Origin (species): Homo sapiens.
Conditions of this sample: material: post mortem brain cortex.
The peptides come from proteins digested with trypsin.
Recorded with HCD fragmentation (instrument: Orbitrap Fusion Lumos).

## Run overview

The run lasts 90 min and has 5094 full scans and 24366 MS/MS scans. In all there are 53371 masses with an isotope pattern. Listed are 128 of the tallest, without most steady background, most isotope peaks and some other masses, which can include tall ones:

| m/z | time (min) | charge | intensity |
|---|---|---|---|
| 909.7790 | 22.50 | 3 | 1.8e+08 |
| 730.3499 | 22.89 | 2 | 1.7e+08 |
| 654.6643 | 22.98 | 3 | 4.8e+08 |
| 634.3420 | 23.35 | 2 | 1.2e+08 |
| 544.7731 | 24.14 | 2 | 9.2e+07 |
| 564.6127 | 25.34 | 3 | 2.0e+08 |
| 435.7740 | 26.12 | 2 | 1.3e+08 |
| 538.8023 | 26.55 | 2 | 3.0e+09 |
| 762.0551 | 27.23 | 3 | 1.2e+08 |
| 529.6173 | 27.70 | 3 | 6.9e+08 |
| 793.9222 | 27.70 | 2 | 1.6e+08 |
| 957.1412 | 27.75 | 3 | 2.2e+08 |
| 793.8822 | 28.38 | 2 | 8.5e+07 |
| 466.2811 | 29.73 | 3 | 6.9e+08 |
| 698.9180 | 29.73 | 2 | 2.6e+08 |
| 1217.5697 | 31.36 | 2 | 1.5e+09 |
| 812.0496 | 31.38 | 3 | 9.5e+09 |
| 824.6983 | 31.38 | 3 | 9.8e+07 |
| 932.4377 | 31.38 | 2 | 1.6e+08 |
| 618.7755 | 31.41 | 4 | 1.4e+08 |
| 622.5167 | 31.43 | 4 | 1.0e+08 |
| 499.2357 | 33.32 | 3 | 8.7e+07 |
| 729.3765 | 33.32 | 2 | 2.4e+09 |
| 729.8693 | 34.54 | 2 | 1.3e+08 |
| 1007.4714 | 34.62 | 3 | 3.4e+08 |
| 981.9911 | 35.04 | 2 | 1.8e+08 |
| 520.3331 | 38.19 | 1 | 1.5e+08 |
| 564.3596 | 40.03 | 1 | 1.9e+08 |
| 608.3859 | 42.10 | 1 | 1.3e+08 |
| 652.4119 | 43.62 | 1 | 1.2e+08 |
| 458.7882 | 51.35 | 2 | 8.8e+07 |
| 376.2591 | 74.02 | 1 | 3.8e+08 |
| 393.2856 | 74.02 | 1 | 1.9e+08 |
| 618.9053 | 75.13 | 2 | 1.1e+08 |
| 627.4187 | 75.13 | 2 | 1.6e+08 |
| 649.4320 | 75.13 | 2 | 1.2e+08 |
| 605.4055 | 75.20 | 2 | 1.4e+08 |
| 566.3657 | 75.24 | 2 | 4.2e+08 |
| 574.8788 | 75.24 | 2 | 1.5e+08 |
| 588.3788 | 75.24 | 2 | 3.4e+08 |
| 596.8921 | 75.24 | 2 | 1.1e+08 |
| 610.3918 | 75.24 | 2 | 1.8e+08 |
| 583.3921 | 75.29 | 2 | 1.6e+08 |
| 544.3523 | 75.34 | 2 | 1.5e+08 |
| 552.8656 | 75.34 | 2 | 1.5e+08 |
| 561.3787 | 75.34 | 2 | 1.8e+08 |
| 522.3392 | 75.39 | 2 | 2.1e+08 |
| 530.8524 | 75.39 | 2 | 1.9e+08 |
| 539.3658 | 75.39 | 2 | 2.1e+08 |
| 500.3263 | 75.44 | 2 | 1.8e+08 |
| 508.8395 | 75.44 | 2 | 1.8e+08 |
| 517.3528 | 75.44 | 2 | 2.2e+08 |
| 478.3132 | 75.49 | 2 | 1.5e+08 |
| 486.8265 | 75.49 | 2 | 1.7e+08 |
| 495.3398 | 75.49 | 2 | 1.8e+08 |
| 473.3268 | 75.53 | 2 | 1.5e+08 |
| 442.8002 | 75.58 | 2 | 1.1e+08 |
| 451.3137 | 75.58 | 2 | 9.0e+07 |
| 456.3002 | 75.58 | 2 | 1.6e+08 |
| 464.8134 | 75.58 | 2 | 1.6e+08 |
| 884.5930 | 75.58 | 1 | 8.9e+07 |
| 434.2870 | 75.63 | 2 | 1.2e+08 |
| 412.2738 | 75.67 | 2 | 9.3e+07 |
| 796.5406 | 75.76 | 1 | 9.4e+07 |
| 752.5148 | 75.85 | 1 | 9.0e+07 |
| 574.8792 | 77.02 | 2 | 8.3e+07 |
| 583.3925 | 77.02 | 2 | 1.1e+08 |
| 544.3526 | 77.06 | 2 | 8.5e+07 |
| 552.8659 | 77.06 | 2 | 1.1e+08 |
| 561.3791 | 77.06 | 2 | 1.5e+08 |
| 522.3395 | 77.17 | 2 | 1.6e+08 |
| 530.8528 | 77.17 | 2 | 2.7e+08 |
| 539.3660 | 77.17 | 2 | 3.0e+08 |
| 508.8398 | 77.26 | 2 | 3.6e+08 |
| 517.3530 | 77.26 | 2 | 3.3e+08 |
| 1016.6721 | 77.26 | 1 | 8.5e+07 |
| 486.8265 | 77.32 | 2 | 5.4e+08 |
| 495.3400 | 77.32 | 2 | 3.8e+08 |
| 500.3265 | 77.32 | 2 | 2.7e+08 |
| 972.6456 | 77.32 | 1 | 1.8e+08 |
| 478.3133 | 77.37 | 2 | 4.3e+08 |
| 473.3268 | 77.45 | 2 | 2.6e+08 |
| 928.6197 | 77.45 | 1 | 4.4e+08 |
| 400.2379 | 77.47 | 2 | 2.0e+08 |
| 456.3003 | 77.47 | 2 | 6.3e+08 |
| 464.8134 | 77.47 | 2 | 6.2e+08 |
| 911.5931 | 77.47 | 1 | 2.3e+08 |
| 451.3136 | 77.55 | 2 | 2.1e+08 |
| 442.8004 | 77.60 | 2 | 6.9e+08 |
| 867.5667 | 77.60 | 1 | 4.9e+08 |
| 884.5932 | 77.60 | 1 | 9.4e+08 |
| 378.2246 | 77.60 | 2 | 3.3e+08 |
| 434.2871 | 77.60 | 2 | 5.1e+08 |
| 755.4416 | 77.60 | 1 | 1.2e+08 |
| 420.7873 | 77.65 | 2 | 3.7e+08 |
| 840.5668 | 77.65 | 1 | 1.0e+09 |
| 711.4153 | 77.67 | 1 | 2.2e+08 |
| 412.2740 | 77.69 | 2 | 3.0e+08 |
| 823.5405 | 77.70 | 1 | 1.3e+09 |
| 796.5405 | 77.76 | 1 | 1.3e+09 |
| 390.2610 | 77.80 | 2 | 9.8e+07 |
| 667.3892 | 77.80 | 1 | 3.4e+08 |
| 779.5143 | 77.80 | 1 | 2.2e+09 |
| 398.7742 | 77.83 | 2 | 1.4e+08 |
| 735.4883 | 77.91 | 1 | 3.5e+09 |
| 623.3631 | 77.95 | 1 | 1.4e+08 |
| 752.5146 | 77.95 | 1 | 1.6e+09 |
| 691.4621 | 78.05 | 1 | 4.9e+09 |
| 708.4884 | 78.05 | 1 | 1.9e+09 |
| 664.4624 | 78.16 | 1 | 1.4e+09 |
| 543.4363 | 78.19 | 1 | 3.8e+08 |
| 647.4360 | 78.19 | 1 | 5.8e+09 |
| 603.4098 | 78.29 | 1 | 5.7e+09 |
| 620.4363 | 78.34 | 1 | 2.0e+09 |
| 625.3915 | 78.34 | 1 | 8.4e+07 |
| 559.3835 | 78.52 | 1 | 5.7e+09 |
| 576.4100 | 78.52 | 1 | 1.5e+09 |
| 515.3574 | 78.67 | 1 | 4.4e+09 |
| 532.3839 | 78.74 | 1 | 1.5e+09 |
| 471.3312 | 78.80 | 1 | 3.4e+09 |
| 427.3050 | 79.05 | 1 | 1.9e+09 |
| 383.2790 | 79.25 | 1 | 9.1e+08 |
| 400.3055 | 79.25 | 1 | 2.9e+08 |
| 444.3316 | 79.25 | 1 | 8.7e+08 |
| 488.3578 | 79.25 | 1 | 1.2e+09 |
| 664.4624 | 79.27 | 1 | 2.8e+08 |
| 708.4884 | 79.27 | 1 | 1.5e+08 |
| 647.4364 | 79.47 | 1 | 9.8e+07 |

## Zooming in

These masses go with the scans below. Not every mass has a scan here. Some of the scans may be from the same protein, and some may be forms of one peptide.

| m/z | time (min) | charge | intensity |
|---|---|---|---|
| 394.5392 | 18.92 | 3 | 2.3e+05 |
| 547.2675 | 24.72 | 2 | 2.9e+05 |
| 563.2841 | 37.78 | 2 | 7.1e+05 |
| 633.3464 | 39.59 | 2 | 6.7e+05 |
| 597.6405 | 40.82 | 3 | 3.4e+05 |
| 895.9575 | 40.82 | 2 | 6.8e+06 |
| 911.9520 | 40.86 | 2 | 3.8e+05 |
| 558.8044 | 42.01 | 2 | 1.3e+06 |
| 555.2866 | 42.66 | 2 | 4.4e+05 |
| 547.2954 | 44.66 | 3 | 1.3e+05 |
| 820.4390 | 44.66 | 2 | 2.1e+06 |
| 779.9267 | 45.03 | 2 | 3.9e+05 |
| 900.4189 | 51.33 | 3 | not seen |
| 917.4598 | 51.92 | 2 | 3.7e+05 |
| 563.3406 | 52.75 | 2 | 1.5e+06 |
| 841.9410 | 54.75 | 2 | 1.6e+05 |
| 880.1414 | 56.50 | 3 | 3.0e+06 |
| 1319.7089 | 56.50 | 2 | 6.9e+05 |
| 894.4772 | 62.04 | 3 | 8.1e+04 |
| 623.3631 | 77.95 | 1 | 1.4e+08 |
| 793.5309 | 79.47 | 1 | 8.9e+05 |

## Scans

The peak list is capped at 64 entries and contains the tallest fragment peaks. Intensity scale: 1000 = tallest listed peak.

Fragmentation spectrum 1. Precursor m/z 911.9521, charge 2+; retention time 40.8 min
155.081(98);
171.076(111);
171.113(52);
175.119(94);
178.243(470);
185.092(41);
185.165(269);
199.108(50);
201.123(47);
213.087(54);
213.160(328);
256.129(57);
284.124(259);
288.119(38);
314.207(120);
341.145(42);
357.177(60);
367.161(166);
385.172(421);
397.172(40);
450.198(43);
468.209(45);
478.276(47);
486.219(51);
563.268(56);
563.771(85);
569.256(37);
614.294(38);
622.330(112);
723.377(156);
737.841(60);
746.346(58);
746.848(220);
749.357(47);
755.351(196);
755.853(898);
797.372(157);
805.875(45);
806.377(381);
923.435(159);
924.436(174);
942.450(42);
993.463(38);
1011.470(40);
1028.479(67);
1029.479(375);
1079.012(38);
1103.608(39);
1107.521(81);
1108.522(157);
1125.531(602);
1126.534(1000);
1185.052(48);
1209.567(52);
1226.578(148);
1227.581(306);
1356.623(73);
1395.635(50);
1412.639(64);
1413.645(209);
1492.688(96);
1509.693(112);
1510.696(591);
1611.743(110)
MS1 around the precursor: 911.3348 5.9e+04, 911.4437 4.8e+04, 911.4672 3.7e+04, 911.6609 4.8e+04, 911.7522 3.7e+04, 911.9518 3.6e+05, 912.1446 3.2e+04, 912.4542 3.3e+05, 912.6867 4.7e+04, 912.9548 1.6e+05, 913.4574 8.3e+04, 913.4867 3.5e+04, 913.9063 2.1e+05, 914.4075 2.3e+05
Potential peptides:
- LVTPGETPSW[Dioxidation]TGSGFVR: fairly confident, 90%
From: Laminin subunit beta-2 (LAMB2, P55268)
What each peak is: y1 = 175.119; a2 = 185.165; b2 = 213.160; int TPG = 256.129; int PGE = 284.124; int GET = 288.119; b3 = 314.207; int TPGE = 385.172; y4 = 478.276; y10 2+ = 563.268; int PGETPS = 569.256; y6 = 622.330; y7 = 723.377; y14-H2O 2+ = 746.346; y14 2+ = 755.351; y15 2+ = 805.875; y8-H2O = 923.435; y8-H2O isotope = 924.436; y9 = 1028.479; y10-H2O = 1107.521; y10 = 1125.531; y11 = 1226.578; y13 = 1412.639; y14 = 1509.693

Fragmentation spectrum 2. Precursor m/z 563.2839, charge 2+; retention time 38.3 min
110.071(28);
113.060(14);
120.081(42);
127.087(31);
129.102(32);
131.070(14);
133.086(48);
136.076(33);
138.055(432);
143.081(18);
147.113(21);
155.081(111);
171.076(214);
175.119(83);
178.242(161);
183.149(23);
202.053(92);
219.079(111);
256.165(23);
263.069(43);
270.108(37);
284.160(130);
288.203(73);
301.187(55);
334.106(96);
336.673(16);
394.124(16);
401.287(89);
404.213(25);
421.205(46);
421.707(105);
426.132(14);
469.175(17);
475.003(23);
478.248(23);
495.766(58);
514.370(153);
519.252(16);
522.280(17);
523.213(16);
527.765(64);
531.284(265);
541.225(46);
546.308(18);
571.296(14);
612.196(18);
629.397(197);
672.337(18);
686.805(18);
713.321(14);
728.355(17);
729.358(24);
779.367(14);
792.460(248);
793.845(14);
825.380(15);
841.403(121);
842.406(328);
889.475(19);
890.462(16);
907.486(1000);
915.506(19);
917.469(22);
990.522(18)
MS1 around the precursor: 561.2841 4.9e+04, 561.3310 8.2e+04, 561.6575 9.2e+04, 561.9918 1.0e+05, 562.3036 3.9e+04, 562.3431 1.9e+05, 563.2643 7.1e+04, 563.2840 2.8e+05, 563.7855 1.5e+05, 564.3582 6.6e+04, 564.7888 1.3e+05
Potential peptides:
- AM[Oxidation]DYDLLLR: confident, 99%
From: Laminin subunit beta-2 (LAMB2, P55268)
What each peak is: immonium Y = 136.076; b2-CH4SO = 155.081; y1 = 175.119; b2 = 219.079; int M[Oxidation]D = 263.069; b3-CH4SO = 270.108; y2 = 288.203; b3 = 334.106; int DYD = 394.124; y3 = 401.287; int M[Oxidation]DY = 426.132; y8-CH4SO 2+ = 495.766; y4 = 514.370; y8-NH3 2+ = 519.252; y8 2+ = 527.765; parent-CH4SO 2+ = 531.284; b5 = 612.196; y5 = 629.397; y6 = 792.460; y7-H2O = 889.475; y7-NH3 = 890.462; y7 = 907.486; y8-CH4SO = 990.522

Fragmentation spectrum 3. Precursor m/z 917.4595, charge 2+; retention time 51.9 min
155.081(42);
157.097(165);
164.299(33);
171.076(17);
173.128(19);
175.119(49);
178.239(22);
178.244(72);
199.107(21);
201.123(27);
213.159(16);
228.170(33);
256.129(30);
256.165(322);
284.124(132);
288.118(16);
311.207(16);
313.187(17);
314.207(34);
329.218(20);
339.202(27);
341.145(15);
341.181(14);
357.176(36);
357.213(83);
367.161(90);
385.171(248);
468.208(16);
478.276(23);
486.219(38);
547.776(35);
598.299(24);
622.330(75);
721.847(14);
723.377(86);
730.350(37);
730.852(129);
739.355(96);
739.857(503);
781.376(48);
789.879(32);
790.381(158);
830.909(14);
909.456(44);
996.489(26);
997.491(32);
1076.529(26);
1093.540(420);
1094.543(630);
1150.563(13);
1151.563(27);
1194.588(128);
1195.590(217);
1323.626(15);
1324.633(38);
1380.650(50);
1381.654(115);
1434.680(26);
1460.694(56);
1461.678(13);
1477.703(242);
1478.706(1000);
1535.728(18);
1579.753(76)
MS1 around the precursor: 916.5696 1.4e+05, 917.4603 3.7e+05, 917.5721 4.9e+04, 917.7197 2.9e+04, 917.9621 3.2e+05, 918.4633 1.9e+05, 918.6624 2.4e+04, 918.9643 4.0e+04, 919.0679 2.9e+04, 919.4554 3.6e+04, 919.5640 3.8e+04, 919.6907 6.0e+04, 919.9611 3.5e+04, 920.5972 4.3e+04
Against scan 1, the neutral mass is about 11.01 Da heavier. Shared peaks include scan 1's y1, y4, y6 and y7.
Potential peptides:
- [Carbamyl]-LVTPGETPSWTGSGFVR: fairly confident, 90%
From: Laminin subunit beta-2 (LAMB2, P55268)
What each peak is: b1 = 157.097; y1 = 175.119; a2 = 228.170; int TPG = 256.129; b2 = 256.165; int PGE = 284.124; int GET = 288.118; a3 = 329.218; b3-H2O = 339.202; b3 = 357.213; int TPGE = 385.171; y4 = 478.276; y6 = 622.330; y7 = 723.377; y14-H2O 2+ = 730.350; y14 2+ = 739.355; y15 2+ = 789.879; y8 = 909.456; y9 = 996.489; y9 isotope = 997.491; y10 = 1093.540; y11 = 1194.588; y12 = 1323.626; y13 = 1380.650; y14 = 1477.703

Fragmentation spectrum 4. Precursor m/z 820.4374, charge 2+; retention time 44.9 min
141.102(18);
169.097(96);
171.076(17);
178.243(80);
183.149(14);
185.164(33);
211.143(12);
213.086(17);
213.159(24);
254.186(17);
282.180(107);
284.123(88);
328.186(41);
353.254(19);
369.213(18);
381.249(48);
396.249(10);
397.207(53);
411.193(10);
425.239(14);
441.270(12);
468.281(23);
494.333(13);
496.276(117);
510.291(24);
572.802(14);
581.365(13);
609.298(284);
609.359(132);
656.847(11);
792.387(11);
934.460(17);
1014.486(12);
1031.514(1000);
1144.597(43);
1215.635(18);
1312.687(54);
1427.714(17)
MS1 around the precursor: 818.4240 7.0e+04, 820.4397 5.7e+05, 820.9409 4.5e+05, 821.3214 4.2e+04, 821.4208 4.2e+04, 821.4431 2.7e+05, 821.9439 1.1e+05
Potential peptides:
- VLDPAIPIPDPYSSR: confident, 99%
From: Laminin subunit beta-2 (LAMB2, P55268)
What each peak is: int PA-CO = 141.102; int PA = 169.097; int IP-CO = 183.149; a2 = 185.164; int IP = 211.143; int DP = 213.086; b2 = 213.159; int PAI = 282.180; int DPA = 284.123; b3 = 328.186; int LDPA = 397.207; y7 2+ = 411.193; b4 = 425.239; a5 = 468.281; b5 = 496.276; y10 2+ = 572.802; a6 = 581.365; y5 = 609.298; b6 = 609.359; y12 2+ = 656.847; y8 = 934.460; y9-NH3 = 1014.486; y9 = 1031.514; y10 = 1144.597; y11 = 1215.635; y12 = 1312.687; y13 = 1427.714

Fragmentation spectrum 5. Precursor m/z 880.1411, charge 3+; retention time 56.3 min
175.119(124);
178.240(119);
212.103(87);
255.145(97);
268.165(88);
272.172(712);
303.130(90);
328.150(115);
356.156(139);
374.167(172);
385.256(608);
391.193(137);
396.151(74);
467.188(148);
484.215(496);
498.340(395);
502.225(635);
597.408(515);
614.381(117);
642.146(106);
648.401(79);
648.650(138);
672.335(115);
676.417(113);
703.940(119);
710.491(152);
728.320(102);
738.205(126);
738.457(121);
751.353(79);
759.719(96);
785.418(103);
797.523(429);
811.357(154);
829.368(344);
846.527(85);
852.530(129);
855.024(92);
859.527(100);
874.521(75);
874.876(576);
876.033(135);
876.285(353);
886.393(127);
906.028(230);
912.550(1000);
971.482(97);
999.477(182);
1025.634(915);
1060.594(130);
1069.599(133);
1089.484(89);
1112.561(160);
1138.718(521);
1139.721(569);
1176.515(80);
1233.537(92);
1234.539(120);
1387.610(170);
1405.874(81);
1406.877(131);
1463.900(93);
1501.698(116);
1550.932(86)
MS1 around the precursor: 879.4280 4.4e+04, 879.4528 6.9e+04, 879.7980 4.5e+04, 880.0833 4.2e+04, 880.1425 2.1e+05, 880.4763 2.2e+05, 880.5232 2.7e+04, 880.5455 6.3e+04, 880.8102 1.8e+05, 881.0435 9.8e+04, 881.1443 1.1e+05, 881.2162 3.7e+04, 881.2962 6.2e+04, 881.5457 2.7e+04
Potential peptides:
- TGGSAQPETPYSGPGLLIDSLVLLPR: confident, 99%
From: Laminin subunit beta-2 (LAMB2, P55268)
What each peak is: y1 = 175.119; int GPG = 212.103; y2-NH3 = 255.145; int PGL = 268.165; y2 = 272.172; b4 = 303.130; int PET = 328.150; b5-H2O = 356.156; b5 = 374.167; y3 = 385.256; b6-H2O = 484.215; y4 = 498.340; b6 = 502.225; y5 = 597.408; y6 = 710.491; b8 = 728.320; y7 = 797.523; b9-H2O = 811.357; b9 = 829.368; y8 = 912.550; y9 = 1025.634; y20-NH3 2+ = 1060.594; b11 = 1089.484; y10 = 1138.718; y10 isotope = 1139.721; b12 = 1176.515; b13 = 1233.537; b13 isotope = 1234.539; b15 = 1387.610; y13 = 1405.874; y13 isotope = 1406.877

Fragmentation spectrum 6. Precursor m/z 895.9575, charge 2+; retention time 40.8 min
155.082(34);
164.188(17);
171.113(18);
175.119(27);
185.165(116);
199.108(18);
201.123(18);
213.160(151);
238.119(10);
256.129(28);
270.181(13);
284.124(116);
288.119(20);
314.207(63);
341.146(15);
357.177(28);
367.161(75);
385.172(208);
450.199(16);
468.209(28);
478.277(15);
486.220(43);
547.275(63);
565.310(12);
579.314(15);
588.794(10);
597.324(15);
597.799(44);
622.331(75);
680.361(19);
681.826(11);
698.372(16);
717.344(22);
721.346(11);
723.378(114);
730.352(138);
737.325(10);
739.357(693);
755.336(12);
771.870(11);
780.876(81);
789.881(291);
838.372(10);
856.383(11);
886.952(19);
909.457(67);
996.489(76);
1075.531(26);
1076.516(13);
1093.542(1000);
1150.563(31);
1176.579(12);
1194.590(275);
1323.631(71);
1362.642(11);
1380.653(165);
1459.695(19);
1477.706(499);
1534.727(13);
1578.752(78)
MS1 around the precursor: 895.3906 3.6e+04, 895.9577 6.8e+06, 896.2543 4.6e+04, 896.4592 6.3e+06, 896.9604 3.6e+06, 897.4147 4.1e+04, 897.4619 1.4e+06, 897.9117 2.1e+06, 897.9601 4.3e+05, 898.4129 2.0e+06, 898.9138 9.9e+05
Against scan 1, the neutral mass is about 31.99 Da lighter. Recurring here: that scan's b2, b3, y1, y4, y6 and y7. Moved by the same mass, divided by the ion's charge: scan 1's y9 to 996.489, y10 to 1093.542, y10 2+ to 547.275, y11 to 1194.590, y13 to 1380.653.
Potential peptides:
- LVTPGETPSWTGSGFVR: confident, 99%
From: Laminin subunit beta-2 (LAMB2, P55268)
What each peak is: int PG = 155.082; int TP-CO = 171.113; y1 = 175.119; a2 = 185.165; int TP = 199.108; int VT = 201.123; b2 = 213.160; int TPG-H2O = 238.119; int TPG = 256.129; int PGE = 284.124; int GET = 288.119; b3 = 314.207; int TPGE = 385.172; y4 = 478.277; y10 2+ = 547.275; y5 = 565.310; b6-H2O = 579.314; y11-H2O 2+ = 588.794; b6 = 597.324; y11 2+ = 597.799; y6 = 622.331; b7-H2O = 680.361; y13-H2O 2+ = 681.826; b7 = 698.372; y7 = 723.378; y14-H2O 2+ = 730.352; y14 2+ = 739.357; y15-H2O 2+ = 780.876; y15 2+ = 789.881; parent-H2O 2+ = 886.952; y8 = 909.457; y9 = 996.489; y10-H2O = 1075.531; y10-NH3 = 1076.516; y10 = 1093.542; y11-H2O = 1176.579; y11 = 1194.590; y12 = 1323.631; y13-H2O = 1362.642; y13 = 1380.653; y14-H2O = 1459.695; y14 = 1477.706; y15 = 1578.752

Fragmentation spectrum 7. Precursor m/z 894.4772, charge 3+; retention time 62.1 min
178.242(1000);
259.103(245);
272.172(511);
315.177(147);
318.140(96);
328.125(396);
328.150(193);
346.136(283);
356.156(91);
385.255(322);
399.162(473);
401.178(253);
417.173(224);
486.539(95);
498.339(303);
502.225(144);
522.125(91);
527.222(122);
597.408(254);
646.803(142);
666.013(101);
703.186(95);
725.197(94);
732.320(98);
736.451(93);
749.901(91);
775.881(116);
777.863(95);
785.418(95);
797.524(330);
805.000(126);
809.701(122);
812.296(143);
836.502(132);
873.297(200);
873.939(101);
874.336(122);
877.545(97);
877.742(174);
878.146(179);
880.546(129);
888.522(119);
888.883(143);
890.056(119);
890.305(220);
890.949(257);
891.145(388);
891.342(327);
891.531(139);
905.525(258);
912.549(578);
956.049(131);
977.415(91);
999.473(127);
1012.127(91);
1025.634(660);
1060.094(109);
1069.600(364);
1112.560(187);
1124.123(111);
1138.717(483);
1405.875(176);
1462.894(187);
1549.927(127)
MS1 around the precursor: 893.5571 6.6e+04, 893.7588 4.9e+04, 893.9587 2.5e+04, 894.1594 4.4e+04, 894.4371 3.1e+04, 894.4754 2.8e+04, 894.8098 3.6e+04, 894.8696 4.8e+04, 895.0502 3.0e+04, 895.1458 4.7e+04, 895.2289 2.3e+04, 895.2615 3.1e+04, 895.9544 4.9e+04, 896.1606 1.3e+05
Against scan 5, the neutral mass is about 43.01 Da heavier. Recurring here: that scan's y3, y4, y5, y7, y8, y9, y10 and y13. Moved by the same mass: that scan's b4 to 346.136, b5 to 417.173.
Potential peptides:
- [Carbamyl]-TGGSAQPETPYSGPGLLIDSLVLLPR: fairly confident, 90%
From: Laminin subunit beta-2 (LAMB2, P55268)
What each peak is: b3 = 259.103; y2 = 272.172; a4 = 318.140; b4-H2O = 328.125; int PET = 328.150; b4 = 346.136; y3 = 385.255; b5-H2O = 399.162; b5 = 417.173; y4 = 498.339; int PYSGP = 502.225; b6-H2O = 527.222; y5 = 597.408; y7 = 797.524; y17 2+ = 905.525; y8 = 912.549; y18 2+ = 956.049; y9 = 1025.634; y20-H2O 2+ = 1060.094; y21-H2O 2+ = 1124.123; y10 = 1138.717; y13 = 1405.875; y14 = 1462.894; y15 = 1549.927

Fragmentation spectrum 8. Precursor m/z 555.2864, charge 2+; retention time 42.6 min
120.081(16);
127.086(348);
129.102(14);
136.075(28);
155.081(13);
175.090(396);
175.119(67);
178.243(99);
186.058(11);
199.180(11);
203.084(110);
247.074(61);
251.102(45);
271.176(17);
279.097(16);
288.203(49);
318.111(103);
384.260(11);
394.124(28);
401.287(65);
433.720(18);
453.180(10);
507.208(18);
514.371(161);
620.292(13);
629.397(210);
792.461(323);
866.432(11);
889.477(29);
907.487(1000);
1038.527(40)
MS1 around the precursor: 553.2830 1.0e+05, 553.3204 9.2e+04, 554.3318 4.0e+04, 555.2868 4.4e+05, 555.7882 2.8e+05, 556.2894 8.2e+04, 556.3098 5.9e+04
Against scan 2, this peptide measures about 16.00 Da lighter. Recurring here: that scan's y1, y2, y3, y4, y5, y6 and y7. Shifted by that mass: scan 2's b2 to 203.084, b3 to 318.111.
Potential peptides:
- AMDYDLLLR: confident, 99%
From: Laminin subunit beta-2 (LAMB2, P55268)
What each peak is: immonium Y = 136.075; a2 = 175.090; y1 = 175.119; b2 = 203.084; int MD = 247.074; int DY-CO = 251.102; y2-NH3 = 271.176; int DY = 279.097; y2 = 288.203; b3 = 318.111; y3-NH3 = 384.260; int DYD = 394.124; y3 = 401.287; int DYDL = 507.208; y4 = 514.371; y5 = 629.397; y6 = 792.461; y7-H2O = 889.477; y7 = 907.487; y8 = 1038.527

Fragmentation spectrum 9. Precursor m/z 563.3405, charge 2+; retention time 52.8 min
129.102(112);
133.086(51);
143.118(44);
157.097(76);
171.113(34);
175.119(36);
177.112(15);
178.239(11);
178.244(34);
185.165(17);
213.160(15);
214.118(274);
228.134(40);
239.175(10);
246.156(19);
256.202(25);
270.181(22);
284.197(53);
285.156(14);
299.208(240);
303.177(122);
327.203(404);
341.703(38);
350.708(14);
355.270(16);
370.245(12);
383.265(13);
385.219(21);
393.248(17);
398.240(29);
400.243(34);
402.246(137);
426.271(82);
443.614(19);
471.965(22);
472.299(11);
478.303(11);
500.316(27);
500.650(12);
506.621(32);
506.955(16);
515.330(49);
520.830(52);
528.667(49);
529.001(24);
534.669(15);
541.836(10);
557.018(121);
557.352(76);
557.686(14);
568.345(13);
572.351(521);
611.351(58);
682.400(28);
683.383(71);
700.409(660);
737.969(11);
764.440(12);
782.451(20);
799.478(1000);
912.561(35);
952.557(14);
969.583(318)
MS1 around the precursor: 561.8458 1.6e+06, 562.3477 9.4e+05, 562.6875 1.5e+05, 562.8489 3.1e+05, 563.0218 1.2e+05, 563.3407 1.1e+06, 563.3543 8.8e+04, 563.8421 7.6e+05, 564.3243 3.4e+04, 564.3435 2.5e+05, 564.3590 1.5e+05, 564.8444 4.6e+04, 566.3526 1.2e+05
Potential peptides:
- [Carbamyl]-LGIVQGIVGAR: fairly confident, 90%
From: Laminin subunit beta-2 (LAMB2, P55268)
What each peak is: a1 = 129.102; int GI-CO = 143.118; b1 = 157.097; int GI = 171.113; y1 = 175.119; int IV-CO = 185.165; int IV = 213.160; b2 = 214.118; int VQ = 228.134; y2 = 246.156; int GIV = 270.181; int VQG = 285.156; a3 = 299.208; y3 = 303.177; b3 = 327.203; y7 2+ = 350.708; y4-NH3 = 385.219; int GIVQ = 398.240; y8 2+ = 400.243; y4 = 402.246; b4 = 426.271; y5 = 515.330; y6 = 572.351; b6 = 611.351; y7-NH3 = 683.383; y7 = 700.409; y8-NH3 = 782.451; y8 = 799.478; y9 = 912.561; y10-NH3 = 952.557; y10 = 969.583

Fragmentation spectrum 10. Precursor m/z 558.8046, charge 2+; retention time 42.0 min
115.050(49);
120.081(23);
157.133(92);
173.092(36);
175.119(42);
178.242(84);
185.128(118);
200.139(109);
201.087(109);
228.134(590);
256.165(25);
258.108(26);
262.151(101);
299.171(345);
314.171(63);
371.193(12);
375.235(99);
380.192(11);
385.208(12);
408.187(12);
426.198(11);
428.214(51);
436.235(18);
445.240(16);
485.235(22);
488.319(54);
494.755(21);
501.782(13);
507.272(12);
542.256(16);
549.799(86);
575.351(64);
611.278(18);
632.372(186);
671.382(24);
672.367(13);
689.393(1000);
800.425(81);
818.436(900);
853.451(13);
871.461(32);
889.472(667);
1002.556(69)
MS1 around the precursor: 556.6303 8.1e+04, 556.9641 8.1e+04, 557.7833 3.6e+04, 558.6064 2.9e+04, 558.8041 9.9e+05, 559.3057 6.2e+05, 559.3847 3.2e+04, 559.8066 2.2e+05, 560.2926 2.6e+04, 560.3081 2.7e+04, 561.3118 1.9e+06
Potential peptides:
- [Carbamyl]-ALAEGGSILSR: fairly confident, 85%
From: Laminin subunit beta-2 (LAMB2, P55268)
What each peak is: b1 = 115.050; int LA-CO = 157.133; int AE-CO = 173.092; y1 = 175.119; int LA = 185.128; a2 = 200.139; int AE = 201.087; b2 = 228.134; int AEG = 258.108; y2 = 262.151; b3 = 299.171; int LAE = 314.171; int LAEG = 371.193; y3 = 375.235; b4 = 428.214; y9-H2O 2+ = 436.235; y9 2+ = 445.240; b5 = 485.235; y4 = 488.319; y10 2+ = 501.782; b6 = 542.256; parent-H2O 2+ = 549.799; y5 = 575.351; b7-H2O = 611.278; y6 = 632.372; y7-H2O = 671.382; y7-NH3 = 672.367; y7 = 689.393; y8-H2O = 800.425; y8 = 818.436; y9-H2O = 871.461; y9 = 889.472; y10 = 1002.556

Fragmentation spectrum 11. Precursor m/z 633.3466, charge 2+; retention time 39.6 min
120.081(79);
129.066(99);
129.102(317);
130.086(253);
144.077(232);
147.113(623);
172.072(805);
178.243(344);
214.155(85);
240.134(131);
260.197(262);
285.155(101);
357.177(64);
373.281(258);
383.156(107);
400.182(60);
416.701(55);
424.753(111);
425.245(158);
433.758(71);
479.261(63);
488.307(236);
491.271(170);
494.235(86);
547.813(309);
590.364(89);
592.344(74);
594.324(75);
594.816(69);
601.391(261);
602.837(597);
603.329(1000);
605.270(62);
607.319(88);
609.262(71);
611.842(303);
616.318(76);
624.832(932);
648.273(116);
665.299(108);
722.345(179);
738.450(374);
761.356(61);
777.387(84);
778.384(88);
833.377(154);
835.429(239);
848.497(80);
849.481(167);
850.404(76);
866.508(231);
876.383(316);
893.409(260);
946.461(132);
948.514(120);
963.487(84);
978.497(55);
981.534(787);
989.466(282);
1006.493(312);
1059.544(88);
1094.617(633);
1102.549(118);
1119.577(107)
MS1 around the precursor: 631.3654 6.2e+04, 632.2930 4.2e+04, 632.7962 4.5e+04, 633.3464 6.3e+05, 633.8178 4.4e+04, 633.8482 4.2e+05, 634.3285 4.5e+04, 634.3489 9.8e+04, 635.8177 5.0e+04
Potential peptides:
- [Carbamyl]-QLDQHLDLLK: leaning, 75%
From: Laminin subunit beta-2 (LAMB2, P55268), if the peptide is right
What each peak is: y1-H2O = 129.102; y1-NH3 = 130.086; a1 = 144.077; y1 = 147.113; b1 = 172.072; y2 = 260.197; b2 = 285.155; int LDQ = 357.177; y3 = 373.281; b3-NH3 = 383.156; b3 = 400.182; y7-H2O 2+ = 424.753; y7-NH3 2+ = 425.245; y7 2+ = 433.758; int HLDL = 479.261; y4 = 488.307; y8 2+ = 491.271; int LDQH = 494.235; y9 2+ = 547.813; y5 = 601.391; parent-NH3 2+ = 624.832; b5-NH3 = 648.273; b5 = 665.299; y6 = 738.450; b6-NH3 = 761.356; b6 = 778.384; y7-H2O = 848.497; y7-NH3 = 849.481; y7 = 866.508; b7-NH3 = 876.383; b7 = 893.409; a8 = 978.497; y8 = 981.534; b8-NH3 = 989.466; b8 = 1006.493; y9 = 1094.617; b9-NH3 = 1102.549; b9 = 1119.577

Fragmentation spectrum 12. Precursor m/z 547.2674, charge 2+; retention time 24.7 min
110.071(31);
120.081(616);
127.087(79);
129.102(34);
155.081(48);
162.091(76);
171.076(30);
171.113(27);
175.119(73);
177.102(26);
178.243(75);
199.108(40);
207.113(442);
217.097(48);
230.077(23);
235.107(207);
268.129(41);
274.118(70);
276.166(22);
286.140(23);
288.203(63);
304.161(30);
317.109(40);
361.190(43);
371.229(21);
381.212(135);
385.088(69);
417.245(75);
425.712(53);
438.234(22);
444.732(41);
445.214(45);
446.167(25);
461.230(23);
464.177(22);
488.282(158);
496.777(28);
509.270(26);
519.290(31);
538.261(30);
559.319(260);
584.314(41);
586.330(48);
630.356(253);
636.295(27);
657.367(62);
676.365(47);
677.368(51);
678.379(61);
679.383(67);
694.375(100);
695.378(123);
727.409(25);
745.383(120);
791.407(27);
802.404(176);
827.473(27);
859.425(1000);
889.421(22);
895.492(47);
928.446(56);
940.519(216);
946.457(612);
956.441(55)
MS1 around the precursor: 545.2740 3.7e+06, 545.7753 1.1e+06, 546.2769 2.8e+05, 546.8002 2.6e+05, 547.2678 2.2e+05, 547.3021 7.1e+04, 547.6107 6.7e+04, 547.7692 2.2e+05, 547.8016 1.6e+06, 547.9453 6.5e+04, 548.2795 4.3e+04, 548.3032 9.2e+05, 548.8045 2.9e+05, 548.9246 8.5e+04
Potential peptides:
- FSGGDAAALER: confident, 99%
From: Laminin subunit beta-2 (LAMB2, P55268)
What each peak is: immonium F = 120.081; y1 = 175.119; a2 = 207.113; b2-H2O = 217.097; int GGD = 230.077; b2 = 235.107; b3-H2O = 274.118; y2 = 304.161; int SGGD = 317.109; y3 = 417.245; b5-H2O = 446.167; b5 = 464.177; y4 = 488.282; parent-H2O 2+ = 538.261; y5 = 559.319; y6 = 630.356; y7 = 745.383; y8 = 802.404; y9 = 859.425; y10-H2O = 928.446; y10 = 946.457

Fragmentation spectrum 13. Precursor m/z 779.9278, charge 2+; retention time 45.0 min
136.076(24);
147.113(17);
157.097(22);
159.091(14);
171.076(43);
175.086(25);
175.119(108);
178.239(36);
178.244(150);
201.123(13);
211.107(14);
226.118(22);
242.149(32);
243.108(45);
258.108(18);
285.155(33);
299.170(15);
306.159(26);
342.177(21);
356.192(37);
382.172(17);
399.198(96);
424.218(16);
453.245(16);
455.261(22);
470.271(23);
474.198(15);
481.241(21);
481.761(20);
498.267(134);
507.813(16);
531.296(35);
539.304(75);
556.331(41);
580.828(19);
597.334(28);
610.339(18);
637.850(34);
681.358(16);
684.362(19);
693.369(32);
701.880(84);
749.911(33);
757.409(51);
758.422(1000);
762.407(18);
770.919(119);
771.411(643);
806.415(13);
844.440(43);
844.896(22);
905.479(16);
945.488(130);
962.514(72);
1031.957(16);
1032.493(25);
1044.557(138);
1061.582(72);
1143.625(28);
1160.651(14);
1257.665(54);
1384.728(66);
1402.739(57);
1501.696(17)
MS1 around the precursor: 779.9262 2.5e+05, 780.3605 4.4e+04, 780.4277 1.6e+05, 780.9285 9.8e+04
Potential peptides:
- [Carbamyl]-IQNVVTSFAPQRR: fairly confident, 85%
From: Laminin subunit beta-2 (LAMB2, P55268)
What each peak is: b1 = 157.097; y1 = 175.119; int VT = 201.123; int PQ = 226.118; int QN = 243.108; b2 = 285.155; int QNV = 342.177; b3-NH3 = 382.172; b3 = 399.198; a4 = 470.271; b4-NH3 = 481.241; y8 2+ = 481.761; b4 = 498.267; y9 2+ = 531.296; y4-NH3 = 539.304; y4 = 556.331; y10 2+ = 580.828; b5 = 597.334; y5-NH3 = 610.339; y11 2+ = 637.850; b6-NH3 = 681.358; b12-NH3 2+ = 684.362; y12-NH3 2+ = 693.369; y12 2+ = 701.880; y6-NH3 = 757.409; parent-H2O 2+ = 770.919; parent-NH3 2+ = 771.411; y7-NH3 = 844.440; y8-NH3 = 945.488; y8 = 962.514; y9-NH3 = 1044.557; y9 = 1061.582; y10-NH3 = 1143.625; y10 = 1160.651; y11-NH3 = 1257.665; b12 = 1384.728

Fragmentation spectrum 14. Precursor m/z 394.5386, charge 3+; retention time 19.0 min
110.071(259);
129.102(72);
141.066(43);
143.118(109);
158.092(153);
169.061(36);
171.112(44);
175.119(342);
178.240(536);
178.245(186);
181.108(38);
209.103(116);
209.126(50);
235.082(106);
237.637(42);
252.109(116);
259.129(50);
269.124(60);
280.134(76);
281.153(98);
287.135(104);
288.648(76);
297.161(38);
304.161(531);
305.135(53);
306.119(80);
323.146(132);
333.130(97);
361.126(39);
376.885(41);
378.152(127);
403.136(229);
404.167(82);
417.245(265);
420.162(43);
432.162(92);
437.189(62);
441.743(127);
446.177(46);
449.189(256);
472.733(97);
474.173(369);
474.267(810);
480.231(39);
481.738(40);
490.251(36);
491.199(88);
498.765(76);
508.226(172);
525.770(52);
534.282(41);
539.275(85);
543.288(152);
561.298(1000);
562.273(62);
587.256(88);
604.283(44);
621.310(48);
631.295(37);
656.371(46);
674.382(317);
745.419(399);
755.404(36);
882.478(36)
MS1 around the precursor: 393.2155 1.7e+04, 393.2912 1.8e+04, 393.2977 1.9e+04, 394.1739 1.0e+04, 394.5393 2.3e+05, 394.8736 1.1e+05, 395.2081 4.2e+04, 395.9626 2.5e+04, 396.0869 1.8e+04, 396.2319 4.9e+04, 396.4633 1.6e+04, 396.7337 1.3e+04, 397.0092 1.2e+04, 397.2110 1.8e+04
Potential peptides:
- NANHALSGLER: confident, 99%
From: Laminin subunit beta-2 (LAMB2, P55268)
What each peak is: immonium H = 110.071; int GL-CO = 143.118; a2 = 158.092; b2-NH3 = 169.061; int GL = 171.112; y1 = 175.119; int HA-CO = 181.108; int HA = 209.103; y3 2+ = 209.126; y4 2+ = 237.637; int NH = 252.109; y5 2+ = 281.153; y2-NH3 = 287.135; y2 = 304.161; int ANH = 323.146; y3 = 417.245; b4-NH3 = 420.162; b4 = 437.189; y8 2+ = 441.743; y4 = 474.267; a5 = 480.231; y9-NH3 2+ = 490.251; b5-NH3 = 491.199; y9 2+ = 498.765; b5 = 508.226; y10-NH3 2+ = 525.770; y10 2+ = 534.282; y5-H2O = 543.288; y5 = 561.298; b6-NH3 = 604.283; b6 = 621.310; y6-H2O = 656.371; y6 = 674.382; y7 = 745.419; y8 = 882.478

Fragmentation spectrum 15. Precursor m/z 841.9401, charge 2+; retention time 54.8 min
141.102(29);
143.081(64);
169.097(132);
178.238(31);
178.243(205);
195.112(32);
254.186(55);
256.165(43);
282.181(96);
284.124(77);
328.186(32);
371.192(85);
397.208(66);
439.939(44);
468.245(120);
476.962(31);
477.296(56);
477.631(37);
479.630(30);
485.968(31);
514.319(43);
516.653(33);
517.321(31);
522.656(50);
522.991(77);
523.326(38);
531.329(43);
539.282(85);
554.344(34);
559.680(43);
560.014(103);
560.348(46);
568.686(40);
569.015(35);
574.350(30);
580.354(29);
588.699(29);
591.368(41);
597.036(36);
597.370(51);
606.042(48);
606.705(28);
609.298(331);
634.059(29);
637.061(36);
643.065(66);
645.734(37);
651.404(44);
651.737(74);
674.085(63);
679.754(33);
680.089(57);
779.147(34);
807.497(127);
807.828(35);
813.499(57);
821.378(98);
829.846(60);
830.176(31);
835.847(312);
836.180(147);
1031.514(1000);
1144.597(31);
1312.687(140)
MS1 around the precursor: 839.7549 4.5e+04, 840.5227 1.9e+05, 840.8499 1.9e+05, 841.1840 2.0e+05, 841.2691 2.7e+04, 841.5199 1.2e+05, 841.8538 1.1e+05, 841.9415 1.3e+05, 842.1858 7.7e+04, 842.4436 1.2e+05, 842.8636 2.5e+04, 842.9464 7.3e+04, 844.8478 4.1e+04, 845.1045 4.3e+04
Compared with scan 4, the neutral mass is about 43.01 Da heavier. Recurring here: that scan's y5, y9, y10 and y12. Moved by the same mass: scan 4's b2 to 256.165, b3 to 371.192, b4 to 468.245, b5 to 539.282.
Potential peptides:
- [Carbamyl]-VLDPAIPIPDPYSSR: fairly confident, 90%
From: Laminin subunit beta-2 (LAMB2, P55268)
What each peak is: b1 = 143.081; b2 = 256.165; int PAI = 282.181; int DPA = 284.124; b3 = 371.192; int LDPA = 397.208; b4 = 468.245; b5 = 539.282; y5 = 609.298; y7 = 821.378; y9 = 1031.514; y10 = 1144.597; y12 = 1312.687

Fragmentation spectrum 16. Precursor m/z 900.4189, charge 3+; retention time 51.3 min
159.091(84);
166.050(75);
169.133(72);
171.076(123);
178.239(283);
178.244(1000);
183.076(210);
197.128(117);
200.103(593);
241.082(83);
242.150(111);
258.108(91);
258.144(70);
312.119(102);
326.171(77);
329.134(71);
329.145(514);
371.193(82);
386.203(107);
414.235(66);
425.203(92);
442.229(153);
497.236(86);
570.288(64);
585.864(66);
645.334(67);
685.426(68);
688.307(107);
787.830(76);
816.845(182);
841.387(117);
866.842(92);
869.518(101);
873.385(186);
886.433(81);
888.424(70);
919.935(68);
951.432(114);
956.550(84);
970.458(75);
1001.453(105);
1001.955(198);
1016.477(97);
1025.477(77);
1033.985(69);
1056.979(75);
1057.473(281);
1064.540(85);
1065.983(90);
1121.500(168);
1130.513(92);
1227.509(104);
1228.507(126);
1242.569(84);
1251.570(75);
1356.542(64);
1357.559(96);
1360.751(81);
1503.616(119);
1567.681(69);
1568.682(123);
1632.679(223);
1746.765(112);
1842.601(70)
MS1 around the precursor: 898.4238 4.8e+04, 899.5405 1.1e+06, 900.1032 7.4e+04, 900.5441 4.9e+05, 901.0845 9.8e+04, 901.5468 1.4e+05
Potential peptides:
- AQELQQTGVLGAFESSFW[Dioxidation]HM[Oxidation]QEK: doubtful, 35%
From: Laminin subunit beta-2 (LAMB2, P55268), if the peptide is right
What each peak is: immonium W = 159.091; b2-NH3 = 183.076; b2 = 200.103; int LGA = 242.150; y2-H2O = 258.144; b3-NH3 = 312.119; b3 = 329.145; int QEL = 371.193; y3-H2O = 386.203; a4 = 414.235; b4-NH3 = 425.203; b4 = 442.229; b5 = 570.288; y5 = 688.307; y12 2+ = 787.830; y17 2+ = 1001.453; y17 2+ isotope = 1001.955; y9 = 1227.509; y9 isotope = 1228.507; y10 = 1356.542; y11 = 1503.616; y13-CH4SO = 1567.681; y13-CH4SO isotope = 1568.682

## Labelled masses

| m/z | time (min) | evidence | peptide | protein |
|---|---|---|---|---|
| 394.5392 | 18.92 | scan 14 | NANHALSGLER | LAMB2 |
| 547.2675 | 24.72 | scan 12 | FSGGDAAALER | LAMB2 |
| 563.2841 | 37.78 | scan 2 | AM[Oxidation]DYDLLLR | LAMB2 |
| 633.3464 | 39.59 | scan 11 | [Carbamyl]-QLDQHLDLLK (uncertain) | LAMB2, if the peptide is right |
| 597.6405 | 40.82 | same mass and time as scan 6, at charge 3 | LVTPGETPSWTGSGFVR | LAMB2 |
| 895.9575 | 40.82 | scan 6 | LVTPGETPSWTGSGFVR | LAMB2 |
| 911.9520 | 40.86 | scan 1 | LVTPGETPSW[Dioxidation]TGSGFVR | LAMB2 |
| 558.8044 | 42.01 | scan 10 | [Carbamyl]-ALAEGGSILSR | LAMB2 |
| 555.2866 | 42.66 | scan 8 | AMDYDLLLR | LAMB2 |
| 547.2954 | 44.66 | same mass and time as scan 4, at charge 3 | VLDPAIPIPDPYSSR | LAMB2 |
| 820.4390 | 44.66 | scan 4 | VLDPAIPIPDPYSSR | LAMB2 |
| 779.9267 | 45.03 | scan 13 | [Carbamyl]-IQNVVTSFAPQRR | LAMB2 |
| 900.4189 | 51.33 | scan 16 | AQELQQTGVLGAFESSFW[Dioxidation]HM[Oxidation]QEK (only a guess) | LAMB2, if the peptide is right |
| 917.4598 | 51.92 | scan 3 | [Carbamyl]-LVTPGETPSWTGSGFVR | LAMB2 |
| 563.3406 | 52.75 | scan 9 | [Carbamyl]-LGIVQGIVGAR | LAMB2 |
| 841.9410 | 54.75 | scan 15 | [Carbamyl]-VLDPAIPIPDPYSSR | LAMB2 |
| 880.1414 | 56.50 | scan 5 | TGGSAQPETPYSGPGLLIDSLVLLPR | LAMB2 |
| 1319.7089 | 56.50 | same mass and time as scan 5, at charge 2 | TGGSAQPETPYSGPGLLIDSLVLLPR | LAMB2 |
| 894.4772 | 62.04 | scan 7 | [Carbamyl]-TGGSAQPETPYSGPGLLIDSLVLLPR | LAMB2 |
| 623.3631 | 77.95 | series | likely a PEG-type polymer or detergent, one of a series with steps of C2H4O | - |
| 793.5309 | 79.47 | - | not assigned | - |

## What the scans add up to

- Scans 1, 2, 3, 4, 5, 6, 7, 8, 9, 10, 12, 13, 14 and 15: 9 peptides of Laminin subunit beta-2 (LAMB2, P55268). These scans cover residues 108-120, 221-235, 585-601, 618-626, 698-723, 730-740, 1238-1248, 1292-1302 and 1466-1476 of its 1798 residues. Scans 11 and 16 may belong here too.